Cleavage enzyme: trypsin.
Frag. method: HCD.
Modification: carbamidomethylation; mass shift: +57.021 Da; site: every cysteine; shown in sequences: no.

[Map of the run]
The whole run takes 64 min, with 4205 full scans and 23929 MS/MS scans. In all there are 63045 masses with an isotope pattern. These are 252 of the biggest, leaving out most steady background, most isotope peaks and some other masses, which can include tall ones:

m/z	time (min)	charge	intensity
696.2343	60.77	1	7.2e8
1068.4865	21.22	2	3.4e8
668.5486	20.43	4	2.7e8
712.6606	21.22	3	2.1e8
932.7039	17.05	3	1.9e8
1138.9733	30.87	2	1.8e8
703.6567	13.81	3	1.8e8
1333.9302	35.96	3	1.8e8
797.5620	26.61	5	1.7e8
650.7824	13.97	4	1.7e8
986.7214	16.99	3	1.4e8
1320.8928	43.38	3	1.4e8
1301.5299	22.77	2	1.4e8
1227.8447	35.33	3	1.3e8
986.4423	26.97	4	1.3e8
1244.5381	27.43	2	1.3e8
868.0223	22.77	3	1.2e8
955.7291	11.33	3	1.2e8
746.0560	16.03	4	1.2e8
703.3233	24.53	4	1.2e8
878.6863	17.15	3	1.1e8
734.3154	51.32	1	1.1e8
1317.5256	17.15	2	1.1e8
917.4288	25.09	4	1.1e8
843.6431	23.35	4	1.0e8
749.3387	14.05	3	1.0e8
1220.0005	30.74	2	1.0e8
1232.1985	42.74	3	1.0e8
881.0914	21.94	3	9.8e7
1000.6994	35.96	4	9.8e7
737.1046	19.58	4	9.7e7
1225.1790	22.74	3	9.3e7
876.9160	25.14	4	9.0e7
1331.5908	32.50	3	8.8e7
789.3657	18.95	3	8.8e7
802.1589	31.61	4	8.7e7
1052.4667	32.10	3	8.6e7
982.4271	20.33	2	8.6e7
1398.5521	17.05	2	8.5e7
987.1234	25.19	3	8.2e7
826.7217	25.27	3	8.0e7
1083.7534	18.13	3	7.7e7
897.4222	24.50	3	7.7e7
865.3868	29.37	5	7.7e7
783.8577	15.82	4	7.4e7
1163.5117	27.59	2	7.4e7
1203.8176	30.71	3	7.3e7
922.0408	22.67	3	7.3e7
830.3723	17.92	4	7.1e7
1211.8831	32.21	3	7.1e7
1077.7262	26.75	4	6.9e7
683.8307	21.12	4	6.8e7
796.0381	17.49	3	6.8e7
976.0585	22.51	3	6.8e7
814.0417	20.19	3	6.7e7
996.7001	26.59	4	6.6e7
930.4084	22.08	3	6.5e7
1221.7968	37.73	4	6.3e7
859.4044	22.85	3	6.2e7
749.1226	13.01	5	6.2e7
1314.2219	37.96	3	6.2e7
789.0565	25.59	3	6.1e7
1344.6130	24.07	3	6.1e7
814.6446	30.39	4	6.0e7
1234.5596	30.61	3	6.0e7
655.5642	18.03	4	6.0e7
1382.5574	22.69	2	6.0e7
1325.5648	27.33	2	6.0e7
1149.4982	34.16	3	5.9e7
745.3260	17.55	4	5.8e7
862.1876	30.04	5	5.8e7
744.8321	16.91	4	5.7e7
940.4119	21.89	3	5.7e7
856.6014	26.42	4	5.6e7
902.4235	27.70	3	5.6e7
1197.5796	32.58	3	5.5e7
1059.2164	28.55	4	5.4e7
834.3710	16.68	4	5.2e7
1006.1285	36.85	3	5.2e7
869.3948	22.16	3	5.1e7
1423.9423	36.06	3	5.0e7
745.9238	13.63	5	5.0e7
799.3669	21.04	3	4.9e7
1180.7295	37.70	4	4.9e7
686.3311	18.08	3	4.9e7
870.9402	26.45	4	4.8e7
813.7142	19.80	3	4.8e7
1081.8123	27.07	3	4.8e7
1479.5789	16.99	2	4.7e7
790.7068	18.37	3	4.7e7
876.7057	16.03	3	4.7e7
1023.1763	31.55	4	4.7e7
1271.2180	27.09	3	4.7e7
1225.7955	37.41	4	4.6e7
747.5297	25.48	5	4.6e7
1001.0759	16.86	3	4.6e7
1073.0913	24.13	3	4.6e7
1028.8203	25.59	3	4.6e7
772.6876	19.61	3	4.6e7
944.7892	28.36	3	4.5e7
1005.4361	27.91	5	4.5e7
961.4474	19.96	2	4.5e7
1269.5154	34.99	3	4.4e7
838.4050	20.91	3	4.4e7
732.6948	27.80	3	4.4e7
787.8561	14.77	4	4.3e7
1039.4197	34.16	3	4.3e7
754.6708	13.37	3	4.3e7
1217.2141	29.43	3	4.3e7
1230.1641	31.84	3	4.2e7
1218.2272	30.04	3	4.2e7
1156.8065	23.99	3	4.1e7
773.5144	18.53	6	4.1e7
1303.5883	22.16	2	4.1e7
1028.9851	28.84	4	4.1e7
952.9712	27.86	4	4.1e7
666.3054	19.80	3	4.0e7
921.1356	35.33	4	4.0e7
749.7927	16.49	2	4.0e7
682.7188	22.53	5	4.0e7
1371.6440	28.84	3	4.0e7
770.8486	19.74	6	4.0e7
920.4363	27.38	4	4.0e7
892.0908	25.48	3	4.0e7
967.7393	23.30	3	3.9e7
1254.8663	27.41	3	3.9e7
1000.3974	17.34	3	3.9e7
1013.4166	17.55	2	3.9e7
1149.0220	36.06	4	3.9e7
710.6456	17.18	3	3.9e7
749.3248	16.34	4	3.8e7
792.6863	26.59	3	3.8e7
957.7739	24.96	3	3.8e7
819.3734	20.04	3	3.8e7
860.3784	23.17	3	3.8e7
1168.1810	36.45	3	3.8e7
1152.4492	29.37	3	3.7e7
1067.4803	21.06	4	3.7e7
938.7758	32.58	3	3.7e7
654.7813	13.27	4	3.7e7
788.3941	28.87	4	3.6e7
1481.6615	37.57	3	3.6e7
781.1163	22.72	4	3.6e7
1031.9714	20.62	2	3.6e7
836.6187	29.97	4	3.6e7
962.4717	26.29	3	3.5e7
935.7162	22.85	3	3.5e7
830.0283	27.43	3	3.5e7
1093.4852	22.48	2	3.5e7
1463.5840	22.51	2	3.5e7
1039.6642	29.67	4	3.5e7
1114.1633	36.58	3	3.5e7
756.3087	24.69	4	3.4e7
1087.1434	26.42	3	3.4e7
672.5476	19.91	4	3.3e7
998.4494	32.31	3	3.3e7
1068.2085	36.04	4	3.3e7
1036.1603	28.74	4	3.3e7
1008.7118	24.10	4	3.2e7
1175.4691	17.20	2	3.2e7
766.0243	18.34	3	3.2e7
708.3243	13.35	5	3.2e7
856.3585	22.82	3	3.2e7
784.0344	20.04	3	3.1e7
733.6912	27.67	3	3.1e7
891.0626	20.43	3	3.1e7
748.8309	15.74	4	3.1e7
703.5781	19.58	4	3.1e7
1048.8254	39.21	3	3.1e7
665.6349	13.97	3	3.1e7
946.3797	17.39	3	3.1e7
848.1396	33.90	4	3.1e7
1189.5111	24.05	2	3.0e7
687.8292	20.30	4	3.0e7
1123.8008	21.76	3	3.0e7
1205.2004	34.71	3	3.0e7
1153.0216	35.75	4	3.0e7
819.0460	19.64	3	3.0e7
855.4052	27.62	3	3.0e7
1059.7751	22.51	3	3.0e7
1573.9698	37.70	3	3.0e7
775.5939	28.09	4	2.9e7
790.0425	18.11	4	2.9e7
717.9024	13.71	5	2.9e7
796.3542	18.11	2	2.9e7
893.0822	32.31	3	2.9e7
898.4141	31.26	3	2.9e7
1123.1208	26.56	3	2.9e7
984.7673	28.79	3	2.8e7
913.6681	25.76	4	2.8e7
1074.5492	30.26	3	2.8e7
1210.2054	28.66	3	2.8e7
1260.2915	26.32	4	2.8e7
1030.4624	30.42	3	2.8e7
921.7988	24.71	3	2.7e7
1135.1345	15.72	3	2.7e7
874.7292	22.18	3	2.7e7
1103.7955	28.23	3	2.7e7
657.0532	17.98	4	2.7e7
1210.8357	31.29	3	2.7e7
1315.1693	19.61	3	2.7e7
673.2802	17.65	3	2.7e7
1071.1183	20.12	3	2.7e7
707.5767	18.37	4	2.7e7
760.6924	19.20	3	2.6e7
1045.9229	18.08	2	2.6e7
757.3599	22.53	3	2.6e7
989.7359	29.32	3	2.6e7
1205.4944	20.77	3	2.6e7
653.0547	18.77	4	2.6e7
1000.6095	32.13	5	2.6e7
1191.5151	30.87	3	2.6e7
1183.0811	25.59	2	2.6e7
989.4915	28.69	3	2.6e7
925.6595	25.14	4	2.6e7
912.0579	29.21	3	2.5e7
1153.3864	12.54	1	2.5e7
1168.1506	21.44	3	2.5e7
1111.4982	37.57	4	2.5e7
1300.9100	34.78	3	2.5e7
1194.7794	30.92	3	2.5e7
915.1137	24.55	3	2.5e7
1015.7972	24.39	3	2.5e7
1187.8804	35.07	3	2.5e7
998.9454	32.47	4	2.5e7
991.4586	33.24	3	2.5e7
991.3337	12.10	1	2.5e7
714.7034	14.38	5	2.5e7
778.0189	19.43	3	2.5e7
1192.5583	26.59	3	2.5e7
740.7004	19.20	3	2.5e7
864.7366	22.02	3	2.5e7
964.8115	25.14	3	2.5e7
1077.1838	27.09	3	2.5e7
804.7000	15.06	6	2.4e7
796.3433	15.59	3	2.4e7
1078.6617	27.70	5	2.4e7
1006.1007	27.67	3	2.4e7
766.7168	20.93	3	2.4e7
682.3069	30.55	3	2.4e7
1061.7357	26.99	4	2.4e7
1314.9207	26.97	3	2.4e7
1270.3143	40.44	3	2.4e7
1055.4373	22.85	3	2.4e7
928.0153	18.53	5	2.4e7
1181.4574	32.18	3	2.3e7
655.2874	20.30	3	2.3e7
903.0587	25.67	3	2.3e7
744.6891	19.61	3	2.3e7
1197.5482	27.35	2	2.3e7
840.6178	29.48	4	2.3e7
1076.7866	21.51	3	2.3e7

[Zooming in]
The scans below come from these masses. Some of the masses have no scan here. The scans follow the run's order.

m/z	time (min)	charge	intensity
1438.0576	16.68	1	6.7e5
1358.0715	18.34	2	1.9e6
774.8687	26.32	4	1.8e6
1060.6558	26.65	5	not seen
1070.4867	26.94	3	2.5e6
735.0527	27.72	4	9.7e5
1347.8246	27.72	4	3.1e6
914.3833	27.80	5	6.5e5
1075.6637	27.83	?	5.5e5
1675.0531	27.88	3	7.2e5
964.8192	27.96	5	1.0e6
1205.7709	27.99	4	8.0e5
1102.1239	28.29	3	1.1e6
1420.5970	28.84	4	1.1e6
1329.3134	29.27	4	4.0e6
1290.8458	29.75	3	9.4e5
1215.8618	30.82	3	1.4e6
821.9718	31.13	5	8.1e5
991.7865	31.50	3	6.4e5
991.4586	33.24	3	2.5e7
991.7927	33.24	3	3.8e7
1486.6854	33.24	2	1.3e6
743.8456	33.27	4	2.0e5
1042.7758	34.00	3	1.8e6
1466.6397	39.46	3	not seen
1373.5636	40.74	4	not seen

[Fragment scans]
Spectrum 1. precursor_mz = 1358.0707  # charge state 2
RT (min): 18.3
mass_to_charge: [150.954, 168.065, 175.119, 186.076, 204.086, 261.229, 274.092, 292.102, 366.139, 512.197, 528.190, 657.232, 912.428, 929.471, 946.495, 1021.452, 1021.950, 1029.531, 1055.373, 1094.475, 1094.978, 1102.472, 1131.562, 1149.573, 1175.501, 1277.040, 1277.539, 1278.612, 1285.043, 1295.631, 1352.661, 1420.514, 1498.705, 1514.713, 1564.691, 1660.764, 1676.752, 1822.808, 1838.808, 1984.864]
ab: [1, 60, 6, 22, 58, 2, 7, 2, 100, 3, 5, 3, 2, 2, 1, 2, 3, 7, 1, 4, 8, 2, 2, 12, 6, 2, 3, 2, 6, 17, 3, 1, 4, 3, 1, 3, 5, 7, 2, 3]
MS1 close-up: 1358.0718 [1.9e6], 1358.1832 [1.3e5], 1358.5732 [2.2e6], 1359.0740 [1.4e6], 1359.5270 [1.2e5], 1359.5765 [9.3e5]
Marked peaks: none
Proposed peptide: no peptide assigned

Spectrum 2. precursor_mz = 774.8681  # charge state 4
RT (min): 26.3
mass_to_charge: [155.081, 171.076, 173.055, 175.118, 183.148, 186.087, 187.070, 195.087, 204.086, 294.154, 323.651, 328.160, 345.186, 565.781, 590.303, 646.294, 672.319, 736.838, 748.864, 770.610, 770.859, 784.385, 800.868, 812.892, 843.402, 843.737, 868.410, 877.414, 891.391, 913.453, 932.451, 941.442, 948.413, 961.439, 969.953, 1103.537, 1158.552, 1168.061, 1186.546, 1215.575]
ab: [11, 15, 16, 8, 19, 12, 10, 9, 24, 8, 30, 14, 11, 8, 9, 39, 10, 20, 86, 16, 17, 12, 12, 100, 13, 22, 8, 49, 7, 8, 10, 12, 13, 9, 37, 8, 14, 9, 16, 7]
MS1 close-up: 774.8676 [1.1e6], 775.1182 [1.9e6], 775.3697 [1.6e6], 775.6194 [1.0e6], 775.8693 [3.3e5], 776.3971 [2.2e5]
Marked peaks: 155.081 (int GP); 171.076 (int P(ox)G); 173.055 (b2); 175.118 (y1); 186.087 (int QG); 187.070 (int EG); 195.087 (int GH); 323.651 (y6^2); 328.160 (y3-17); 345.186 (y3); 590.303 (int PIGHQG); 646.294 (y6); 672.319 (b14^2); 736.838 (b15^2); 748.864 (y15^2); 770.610 (parent-17^4); 770.859 (parent-17^4 M+1); 784.385 (y16^2); 800.868 (b17^2); 812.892 (y17^2); 843.402 (y26^3); 843.737 (y26^3 M+1); 868.410 (y18-18^2); 877.414 (y18^2); 891.391 (b9); 913.453 (y9); 932.451 (y29^3); 941.442 (y19^2); 948.413 (b10); 961.439 (y20-17^2); 969.953 (y20^2); 1103.537 (y23^2); 1158.552 (b12); 1215.575 (b13)
Proposed peptide: GDEGPIGHQGPIGQEGAP(ox)GRP(ox)GSPGLP(ox)GMP(ox)GR
Confidence: weak
Lower-ranked matches: GDEGPIGHQGPIGQEGAPGRP(ox)GSP(ox)GLP(ox)GMP(ox)GR - very weak
The peaks do not settle the modification site.

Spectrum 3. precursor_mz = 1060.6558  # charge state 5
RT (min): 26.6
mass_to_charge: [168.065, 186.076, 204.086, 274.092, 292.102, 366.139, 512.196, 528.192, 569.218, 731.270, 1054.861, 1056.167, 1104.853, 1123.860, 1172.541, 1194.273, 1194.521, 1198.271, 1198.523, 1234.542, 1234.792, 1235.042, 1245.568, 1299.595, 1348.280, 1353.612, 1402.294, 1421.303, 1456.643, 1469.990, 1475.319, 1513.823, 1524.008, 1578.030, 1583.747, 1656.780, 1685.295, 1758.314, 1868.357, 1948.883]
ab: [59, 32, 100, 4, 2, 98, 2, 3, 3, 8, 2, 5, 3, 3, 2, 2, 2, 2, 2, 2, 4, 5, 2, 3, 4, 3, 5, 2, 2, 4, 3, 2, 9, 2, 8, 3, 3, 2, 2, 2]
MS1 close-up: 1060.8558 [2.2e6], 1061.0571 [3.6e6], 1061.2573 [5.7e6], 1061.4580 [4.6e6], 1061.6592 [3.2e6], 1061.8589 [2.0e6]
Marked peaks: none
Proposed peptide: not identified

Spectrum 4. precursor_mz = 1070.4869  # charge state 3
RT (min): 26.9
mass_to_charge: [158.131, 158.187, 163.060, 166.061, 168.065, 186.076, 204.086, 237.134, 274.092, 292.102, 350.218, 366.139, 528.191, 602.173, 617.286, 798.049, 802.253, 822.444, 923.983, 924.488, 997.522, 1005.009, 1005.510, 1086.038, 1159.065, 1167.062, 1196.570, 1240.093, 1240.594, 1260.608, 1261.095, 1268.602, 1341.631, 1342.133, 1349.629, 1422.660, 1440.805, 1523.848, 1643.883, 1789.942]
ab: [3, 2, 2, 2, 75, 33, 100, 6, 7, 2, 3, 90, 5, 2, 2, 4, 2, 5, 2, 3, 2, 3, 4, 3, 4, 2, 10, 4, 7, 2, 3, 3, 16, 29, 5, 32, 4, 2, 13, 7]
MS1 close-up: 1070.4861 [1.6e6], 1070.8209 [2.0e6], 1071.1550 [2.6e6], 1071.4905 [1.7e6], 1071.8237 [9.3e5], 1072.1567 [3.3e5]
Marked peaks: none
Proposed peptide: unidentified

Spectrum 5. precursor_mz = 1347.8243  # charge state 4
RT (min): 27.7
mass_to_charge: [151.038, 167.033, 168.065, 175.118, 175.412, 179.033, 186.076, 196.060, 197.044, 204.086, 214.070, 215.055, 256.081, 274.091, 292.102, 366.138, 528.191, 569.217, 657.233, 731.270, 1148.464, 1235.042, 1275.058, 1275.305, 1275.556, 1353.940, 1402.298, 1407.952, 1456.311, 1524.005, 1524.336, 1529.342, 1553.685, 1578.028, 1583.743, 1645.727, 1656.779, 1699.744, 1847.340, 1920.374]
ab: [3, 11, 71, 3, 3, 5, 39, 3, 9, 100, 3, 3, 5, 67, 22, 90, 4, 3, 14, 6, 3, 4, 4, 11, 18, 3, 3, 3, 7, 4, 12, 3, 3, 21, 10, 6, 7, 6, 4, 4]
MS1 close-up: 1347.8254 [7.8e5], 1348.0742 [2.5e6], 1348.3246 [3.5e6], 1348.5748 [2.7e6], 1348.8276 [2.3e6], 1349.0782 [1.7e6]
Marked peaks: none
Proposed peptide: no reliable match

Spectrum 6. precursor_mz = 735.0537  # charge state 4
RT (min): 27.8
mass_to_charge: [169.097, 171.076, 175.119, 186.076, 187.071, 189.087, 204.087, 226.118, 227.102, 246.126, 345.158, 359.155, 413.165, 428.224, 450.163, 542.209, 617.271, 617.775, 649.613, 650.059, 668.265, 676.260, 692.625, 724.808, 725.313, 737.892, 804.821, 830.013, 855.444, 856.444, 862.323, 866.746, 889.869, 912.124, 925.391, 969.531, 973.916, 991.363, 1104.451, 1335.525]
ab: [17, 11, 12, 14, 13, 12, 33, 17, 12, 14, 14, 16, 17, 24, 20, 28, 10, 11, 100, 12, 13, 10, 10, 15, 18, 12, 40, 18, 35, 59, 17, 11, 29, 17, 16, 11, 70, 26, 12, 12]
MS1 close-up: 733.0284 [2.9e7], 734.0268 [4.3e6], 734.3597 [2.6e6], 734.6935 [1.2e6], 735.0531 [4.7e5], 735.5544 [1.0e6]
Marked peaks: 169.097 (int PA); 171.076 (b2-18); 187.071 (int EG); 189.087 (b2); 226.118 (int PAG); 227.102 (int PE); 345.158 (int CLA); 413.165 (int PEGE); 428.224 (y4); 450.163 (b4); 542.209 (int PEGEE); 649.613 (y17^3); 668.265 (y11^2); 676.260 (b6); 692.625 (y18^3); 724.808 (y12^2); 725.313 (y6); 804.821 (y13^2); 830.013 (y22^3); 862.323 (b8); 889.869 (y15^2); 925.391 (y16^2); 973.916 (y17^2); 991.363 (b9); 1104.451 (y9); 1335.525 (y11)
Proposed peptide: STCTPEGEEPAGICLACSYECHGSHK
Confidence: very strong

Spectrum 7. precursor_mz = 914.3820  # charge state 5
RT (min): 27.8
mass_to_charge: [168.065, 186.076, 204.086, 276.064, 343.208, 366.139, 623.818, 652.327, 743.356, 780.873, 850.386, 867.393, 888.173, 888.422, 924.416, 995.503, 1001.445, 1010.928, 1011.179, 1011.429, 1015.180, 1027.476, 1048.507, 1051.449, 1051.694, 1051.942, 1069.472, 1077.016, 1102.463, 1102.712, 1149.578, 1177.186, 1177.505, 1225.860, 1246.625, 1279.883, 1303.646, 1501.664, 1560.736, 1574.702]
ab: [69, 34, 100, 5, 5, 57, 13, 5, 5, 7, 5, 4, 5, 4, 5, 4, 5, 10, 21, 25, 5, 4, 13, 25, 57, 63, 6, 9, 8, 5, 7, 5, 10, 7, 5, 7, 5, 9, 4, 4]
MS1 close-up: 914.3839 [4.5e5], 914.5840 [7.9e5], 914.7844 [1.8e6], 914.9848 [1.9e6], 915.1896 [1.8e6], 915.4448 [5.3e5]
Marked peaks: none
Proposed peptide: unidentified

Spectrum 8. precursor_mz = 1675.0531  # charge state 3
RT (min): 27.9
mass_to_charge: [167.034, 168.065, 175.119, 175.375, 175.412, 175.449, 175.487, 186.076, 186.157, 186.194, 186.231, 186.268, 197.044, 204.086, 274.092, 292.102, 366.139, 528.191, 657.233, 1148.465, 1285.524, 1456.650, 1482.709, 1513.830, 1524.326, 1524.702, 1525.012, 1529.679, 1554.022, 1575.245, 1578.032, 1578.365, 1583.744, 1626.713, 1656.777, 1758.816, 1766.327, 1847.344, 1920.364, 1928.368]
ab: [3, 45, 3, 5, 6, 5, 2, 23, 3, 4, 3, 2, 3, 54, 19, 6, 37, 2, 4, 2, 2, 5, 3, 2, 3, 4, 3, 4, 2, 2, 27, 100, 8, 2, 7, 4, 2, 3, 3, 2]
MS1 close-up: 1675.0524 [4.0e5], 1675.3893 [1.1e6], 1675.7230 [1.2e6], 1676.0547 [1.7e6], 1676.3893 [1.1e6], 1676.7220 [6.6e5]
Marked peaks: none
Proposed peptide: no confident match

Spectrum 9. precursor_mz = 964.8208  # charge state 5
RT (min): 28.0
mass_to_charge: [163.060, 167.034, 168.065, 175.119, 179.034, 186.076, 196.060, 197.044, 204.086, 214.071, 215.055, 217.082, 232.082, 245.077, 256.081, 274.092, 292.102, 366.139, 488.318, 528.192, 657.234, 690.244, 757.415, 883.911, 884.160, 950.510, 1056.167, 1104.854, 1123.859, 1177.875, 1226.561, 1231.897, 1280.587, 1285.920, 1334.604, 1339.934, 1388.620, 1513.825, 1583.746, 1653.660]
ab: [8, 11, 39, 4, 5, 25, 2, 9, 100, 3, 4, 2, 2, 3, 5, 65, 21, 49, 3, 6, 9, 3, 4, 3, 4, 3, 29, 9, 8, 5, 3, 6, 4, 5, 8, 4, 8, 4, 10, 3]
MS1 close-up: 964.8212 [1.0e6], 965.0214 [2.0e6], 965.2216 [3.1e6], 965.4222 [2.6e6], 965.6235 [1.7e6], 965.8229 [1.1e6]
Marked peaks: none
Proposed peptide: unknown

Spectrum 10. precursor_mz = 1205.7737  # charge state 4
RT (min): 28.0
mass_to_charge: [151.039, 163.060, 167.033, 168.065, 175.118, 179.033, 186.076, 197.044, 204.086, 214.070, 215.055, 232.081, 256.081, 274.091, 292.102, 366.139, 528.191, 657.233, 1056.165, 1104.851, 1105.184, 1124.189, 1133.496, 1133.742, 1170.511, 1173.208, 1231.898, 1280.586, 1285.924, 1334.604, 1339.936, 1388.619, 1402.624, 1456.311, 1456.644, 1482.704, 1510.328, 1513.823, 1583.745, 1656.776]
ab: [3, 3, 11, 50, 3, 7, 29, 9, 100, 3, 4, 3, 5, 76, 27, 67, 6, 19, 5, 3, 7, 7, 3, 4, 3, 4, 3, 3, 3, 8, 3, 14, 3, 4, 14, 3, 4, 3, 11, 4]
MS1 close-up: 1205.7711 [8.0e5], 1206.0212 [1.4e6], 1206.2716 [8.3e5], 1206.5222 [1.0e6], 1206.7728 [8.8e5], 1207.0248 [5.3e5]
Marked peaks: none
Proposed peptide: unidentified

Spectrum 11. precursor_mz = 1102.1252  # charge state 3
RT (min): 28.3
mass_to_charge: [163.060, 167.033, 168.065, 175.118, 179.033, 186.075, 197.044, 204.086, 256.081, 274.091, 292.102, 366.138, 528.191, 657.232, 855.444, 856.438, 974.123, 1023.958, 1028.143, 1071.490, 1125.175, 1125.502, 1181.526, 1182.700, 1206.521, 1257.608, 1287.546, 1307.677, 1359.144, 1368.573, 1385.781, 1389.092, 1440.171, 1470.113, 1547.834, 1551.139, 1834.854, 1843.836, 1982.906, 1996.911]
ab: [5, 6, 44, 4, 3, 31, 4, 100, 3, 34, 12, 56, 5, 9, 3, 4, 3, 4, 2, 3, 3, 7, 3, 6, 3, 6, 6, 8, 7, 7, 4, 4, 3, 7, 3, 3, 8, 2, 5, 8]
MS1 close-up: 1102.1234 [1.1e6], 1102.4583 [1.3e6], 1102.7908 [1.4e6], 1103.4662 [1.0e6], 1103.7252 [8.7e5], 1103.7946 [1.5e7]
Marked peaks: none
Proposed peptide: not identified

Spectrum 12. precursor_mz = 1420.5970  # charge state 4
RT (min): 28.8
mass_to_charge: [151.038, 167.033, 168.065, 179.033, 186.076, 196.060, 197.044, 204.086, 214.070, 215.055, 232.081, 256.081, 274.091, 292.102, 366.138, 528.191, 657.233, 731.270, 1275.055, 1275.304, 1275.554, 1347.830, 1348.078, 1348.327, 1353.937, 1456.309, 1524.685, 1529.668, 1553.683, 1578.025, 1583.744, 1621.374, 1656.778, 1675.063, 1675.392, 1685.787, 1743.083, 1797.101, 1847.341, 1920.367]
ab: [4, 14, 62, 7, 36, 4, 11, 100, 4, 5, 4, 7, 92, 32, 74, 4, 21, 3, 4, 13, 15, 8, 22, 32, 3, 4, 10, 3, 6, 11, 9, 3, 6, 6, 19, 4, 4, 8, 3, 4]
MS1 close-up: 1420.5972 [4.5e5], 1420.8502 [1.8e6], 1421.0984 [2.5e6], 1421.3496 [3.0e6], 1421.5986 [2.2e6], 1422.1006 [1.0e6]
Marked peaks: none
Proposed peptide: no reliable match

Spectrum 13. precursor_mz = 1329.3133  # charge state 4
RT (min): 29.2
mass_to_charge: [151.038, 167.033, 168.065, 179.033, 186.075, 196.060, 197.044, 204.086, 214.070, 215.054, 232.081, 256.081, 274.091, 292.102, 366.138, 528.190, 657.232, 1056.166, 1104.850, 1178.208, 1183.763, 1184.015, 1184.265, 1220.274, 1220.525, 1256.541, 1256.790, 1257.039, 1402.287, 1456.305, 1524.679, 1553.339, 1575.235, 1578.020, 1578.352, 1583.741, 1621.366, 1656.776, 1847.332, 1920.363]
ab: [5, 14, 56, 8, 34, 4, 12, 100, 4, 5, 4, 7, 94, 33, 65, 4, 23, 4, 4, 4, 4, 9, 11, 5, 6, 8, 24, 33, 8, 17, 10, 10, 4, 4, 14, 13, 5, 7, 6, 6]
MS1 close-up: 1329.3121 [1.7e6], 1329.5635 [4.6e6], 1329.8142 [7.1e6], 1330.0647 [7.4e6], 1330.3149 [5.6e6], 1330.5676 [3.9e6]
Marked peaks: none
Proposed peptide: none found

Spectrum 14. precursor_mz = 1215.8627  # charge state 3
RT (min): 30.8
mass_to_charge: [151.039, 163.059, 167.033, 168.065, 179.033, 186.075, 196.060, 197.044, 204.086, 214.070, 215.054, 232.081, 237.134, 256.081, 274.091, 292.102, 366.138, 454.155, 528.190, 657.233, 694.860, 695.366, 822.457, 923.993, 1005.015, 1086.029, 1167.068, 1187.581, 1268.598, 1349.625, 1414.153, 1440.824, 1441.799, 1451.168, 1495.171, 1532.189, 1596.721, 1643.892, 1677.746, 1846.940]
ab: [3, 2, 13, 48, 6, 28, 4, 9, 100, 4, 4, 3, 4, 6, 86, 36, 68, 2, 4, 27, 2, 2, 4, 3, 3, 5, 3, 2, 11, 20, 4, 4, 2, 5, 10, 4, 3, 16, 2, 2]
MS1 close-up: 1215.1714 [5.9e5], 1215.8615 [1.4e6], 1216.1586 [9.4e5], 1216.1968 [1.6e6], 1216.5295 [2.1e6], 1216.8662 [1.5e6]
Marked peaks: none
Proposed peptide: no reliable match

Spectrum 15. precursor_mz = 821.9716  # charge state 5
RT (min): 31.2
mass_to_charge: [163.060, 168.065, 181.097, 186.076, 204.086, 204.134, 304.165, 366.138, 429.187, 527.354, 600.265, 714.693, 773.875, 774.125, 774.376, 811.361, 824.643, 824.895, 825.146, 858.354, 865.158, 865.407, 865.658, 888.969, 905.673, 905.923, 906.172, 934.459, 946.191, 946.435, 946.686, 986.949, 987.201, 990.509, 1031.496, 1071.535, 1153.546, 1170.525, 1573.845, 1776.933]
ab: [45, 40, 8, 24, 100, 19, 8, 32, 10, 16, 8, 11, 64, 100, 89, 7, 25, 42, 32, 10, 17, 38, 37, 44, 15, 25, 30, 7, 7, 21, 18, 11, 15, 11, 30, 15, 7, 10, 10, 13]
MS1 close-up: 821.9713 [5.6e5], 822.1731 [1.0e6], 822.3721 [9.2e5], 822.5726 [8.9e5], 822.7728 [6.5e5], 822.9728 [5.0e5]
Marked peaks: none
Proposed peptide: unknown

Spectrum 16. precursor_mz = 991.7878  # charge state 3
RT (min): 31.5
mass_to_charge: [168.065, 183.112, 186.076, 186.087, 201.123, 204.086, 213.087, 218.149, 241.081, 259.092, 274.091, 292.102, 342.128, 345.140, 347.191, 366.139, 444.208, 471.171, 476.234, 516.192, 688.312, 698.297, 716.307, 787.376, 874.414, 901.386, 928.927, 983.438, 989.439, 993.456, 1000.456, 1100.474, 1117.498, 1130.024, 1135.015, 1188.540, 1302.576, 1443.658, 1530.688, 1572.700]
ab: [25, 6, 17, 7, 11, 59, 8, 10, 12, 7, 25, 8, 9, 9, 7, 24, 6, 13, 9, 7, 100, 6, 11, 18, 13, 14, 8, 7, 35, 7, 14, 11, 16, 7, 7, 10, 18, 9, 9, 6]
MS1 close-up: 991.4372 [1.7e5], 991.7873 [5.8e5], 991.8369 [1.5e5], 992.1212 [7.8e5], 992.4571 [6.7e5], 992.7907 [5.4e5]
Marked peaks: 186.087 (int GQ); 201.123 (y2-17); 213.087 (int PD); 218.149 (y2); 241.081 (b2-17); 259.092 (int EE); 342.128 (int PDE); 345.140 (int TDQ); 347.191 (y3); 444.208 (int QVTD); 471.171 (int PDEE); 476.234 (y4); 516.192 (b4); 688.312 (y6); 698.297 (b6-18); 716.307 (b6); 787.376 (y7); 874.414 (y8); 901.386 (b8); 989.439 (y9); 1000.456 (b9); 1100.474 (y10-17); 1117.498 (y10); 1188.540 (y11); 1302.576 (y12); 1443.658 (b13); 1530.688 (y14); 1572.700 (b14)
Proposed peptide: QEEESLGQVTDQVEVNAQN(deam)SVPDEEAK
Confidence: very strong

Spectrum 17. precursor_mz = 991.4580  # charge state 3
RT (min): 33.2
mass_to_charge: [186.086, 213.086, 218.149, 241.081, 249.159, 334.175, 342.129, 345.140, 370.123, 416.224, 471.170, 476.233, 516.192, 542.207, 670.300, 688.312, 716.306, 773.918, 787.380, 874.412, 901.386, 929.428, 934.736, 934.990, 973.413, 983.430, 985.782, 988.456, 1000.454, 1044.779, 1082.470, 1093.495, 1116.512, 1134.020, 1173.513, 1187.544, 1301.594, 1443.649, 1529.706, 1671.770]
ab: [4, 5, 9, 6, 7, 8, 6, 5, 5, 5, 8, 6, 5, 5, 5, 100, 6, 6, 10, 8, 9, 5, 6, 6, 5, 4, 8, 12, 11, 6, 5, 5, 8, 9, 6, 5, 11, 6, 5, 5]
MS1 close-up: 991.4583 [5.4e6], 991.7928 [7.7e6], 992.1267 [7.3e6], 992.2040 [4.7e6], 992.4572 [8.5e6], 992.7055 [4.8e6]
Compared with scan 16, this peptide measures about 0.99 Da lighter. The peaks in common include scan 16's b8, b9, b13, y2, y4, y6, y7 and y8. Shifted by that mass: scan 16's y9 to 988.456, y10 to 1116.512, y11 to 1187.544, y12 to 1301.594, y14 to 1529.706.
Marked peaks: 186.086 (int GQ); 213.086 (int PD); 218.149 (y2); 241.081 (b2-17); 342.129 (int PDE); 345.140 (int TDQ); 370.123 (b3-17); 471.170 (int PDEE); 476.233 (y4); 516.192 (b4); 542.207 (int PDEEA); 670.300 (y6-18); 688.312 (y6); 716.306 (b6); 787.380 (y7); 874.412 (y8); 901.386 (b8); 983.430 (b9-17); 985.782 (parent-17^3); 988.456 (y9); 1000.454 (b9); 1116.512 (y10); 1187.544 (y11); 1301.594 (y12); 1443.649 (b13); 1529.706 (y14); 1671.770 (b15)
Proposed peptide: QEEESLGQVTDQVEVNAQNSVPDEEAK
Confidence: very strong

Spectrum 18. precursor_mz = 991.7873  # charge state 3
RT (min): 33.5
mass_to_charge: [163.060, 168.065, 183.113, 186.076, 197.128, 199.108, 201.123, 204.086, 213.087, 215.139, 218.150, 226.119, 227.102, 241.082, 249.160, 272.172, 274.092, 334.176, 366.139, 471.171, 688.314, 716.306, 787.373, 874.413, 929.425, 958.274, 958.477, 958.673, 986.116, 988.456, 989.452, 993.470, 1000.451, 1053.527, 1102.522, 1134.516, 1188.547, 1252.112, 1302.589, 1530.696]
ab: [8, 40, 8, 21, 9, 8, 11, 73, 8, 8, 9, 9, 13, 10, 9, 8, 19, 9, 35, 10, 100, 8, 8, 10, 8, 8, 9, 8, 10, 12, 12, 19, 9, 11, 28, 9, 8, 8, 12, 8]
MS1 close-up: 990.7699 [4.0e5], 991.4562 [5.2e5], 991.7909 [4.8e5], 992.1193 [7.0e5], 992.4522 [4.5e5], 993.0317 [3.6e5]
The same precursor as scan 16, but 2 min later. Shared peaks include that scan's y2, y6, y7, y8, y9, y11, y12 and y14.
Marked peaks: 201.123 (y2-17); 218.150 (y2); 241.082 (b2-17); 471.171 (int PDEE); 688.314 (y6); 716.306 (b6); 787.373 (y7); 874.413 (y8); 986.116 (parent-17^3); 989.452 (y9); 1000.451 (b9); 1188.547 (y11); 1302.589 (y12); 1530.696 (y14)
Proposed peptide: QEEESLGQVTDQVEVNAQN(deam)SVPDEEAK
Confidence: moderate
Lower-ranked matches: QEEESLGQVTDQVEVN(deam)AQNSVPDEEAK - very weak; QEEESLGQVTDQVEVNAQ(deam)NSVPDEEAK - very weak
The peaks do not settle the modification site.

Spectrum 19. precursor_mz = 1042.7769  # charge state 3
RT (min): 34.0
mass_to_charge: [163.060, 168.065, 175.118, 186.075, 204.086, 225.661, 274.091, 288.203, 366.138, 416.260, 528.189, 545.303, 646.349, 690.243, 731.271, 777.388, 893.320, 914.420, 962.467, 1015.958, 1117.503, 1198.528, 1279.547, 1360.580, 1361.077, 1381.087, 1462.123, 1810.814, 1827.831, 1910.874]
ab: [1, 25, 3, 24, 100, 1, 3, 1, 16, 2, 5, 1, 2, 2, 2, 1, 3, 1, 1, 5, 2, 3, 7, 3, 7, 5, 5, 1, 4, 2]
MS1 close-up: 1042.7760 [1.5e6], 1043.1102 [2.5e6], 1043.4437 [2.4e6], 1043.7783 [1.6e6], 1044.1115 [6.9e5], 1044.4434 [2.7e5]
Marked peaks: 168.065 (HexNAc-2H2O oxonium); 175.118 (y1); 186.075 (HexNAc-H2O oxonium); 204.086 (HexNAc oxonium); 288.203 (y2); 366.138 (HexHexNAc oxonium); 416.260 (y3); 528.189 (Hex2HexNAc oxonium); 545.303 (y4); 646.349 (y5); 777.388 (y6); 914.420 (Y0^2); 962.467 (y8); 1015.958 (Y1^2); 1117.503 (Y2^2); 1198.528 (Y3^2); 1279.547 (Y4^2); 1360.580 (Y5^2); 1361.077 (Y5^2 M+1); 1827.831 (Y0)
Proposed peptide: GTFTDCALAN(HexNAc4Hex3)MTEQIR
Confidence: strong

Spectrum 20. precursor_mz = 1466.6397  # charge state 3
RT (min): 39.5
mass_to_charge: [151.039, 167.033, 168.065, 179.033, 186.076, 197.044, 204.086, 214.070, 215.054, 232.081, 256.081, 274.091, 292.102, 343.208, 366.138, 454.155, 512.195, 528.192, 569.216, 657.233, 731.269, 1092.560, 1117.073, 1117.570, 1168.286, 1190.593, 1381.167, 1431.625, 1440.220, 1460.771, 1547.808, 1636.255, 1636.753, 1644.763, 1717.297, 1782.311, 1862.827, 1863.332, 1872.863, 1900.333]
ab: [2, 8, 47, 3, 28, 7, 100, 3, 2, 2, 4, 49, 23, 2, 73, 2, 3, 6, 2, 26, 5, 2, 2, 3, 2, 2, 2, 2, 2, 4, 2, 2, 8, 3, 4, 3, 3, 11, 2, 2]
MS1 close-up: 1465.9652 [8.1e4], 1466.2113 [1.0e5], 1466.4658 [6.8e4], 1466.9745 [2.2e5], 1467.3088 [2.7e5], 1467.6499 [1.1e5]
Marked peaks: none
Proposed peptide: no peptide assigned

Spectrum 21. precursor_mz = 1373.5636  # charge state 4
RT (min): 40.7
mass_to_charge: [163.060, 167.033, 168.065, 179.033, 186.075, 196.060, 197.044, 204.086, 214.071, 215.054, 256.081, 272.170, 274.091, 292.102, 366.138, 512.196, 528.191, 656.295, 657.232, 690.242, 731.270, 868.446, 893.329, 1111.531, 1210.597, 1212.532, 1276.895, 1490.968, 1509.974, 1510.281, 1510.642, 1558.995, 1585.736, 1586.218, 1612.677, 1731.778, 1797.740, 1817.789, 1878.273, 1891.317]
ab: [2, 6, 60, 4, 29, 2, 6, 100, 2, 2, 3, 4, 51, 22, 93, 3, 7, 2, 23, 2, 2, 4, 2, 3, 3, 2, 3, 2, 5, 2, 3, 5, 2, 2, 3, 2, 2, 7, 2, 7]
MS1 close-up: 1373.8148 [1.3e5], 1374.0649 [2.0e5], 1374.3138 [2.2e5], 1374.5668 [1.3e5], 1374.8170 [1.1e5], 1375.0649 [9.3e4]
Marked peaks: none
Proposed peptide: no confident match

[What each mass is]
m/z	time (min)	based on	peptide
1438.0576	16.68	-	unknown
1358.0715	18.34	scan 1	unknown
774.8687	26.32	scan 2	GDEGPIGHQGPIGQEGAP(ox)GRP(ox)GSPGLP(ox)GMP(ox)GR (only a guess)
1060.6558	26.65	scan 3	unknown
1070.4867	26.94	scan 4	unknown
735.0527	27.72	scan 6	STCTPEGEEPAGICLACSYECHGSHK
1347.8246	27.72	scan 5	unknown
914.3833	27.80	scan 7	unknown
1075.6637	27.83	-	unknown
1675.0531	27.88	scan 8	unknown
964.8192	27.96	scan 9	unknown
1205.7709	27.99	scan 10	unknown
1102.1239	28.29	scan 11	unknown
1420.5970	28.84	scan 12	unknown
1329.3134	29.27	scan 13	unknown
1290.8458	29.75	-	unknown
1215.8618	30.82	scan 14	unknown
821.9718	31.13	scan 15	unknown
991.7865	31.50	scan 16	QEEESLGQVTDQVEVNAQN(deam)SVPDEEAK
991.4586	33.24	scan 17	QEEESLGQVTDQVEVNAQNSVPDEEAK
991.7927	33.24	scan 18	QEEESLGQVTDQVEVNAQN(deam)SVPDEEAK (site uncertain)
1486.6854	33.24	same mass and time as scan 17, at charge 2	QEEESLGQVTDQVEVNAQNSVPDEEAK
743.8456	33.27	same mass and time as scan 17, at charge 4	QEEESLGQVTDQVEVNAQNSVPDEEAK
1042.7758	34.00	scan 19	GTFTDCALAN(HexNAc4Hex3)MTEQIR
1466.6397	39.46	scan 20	unknown
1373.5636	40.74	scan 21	unknown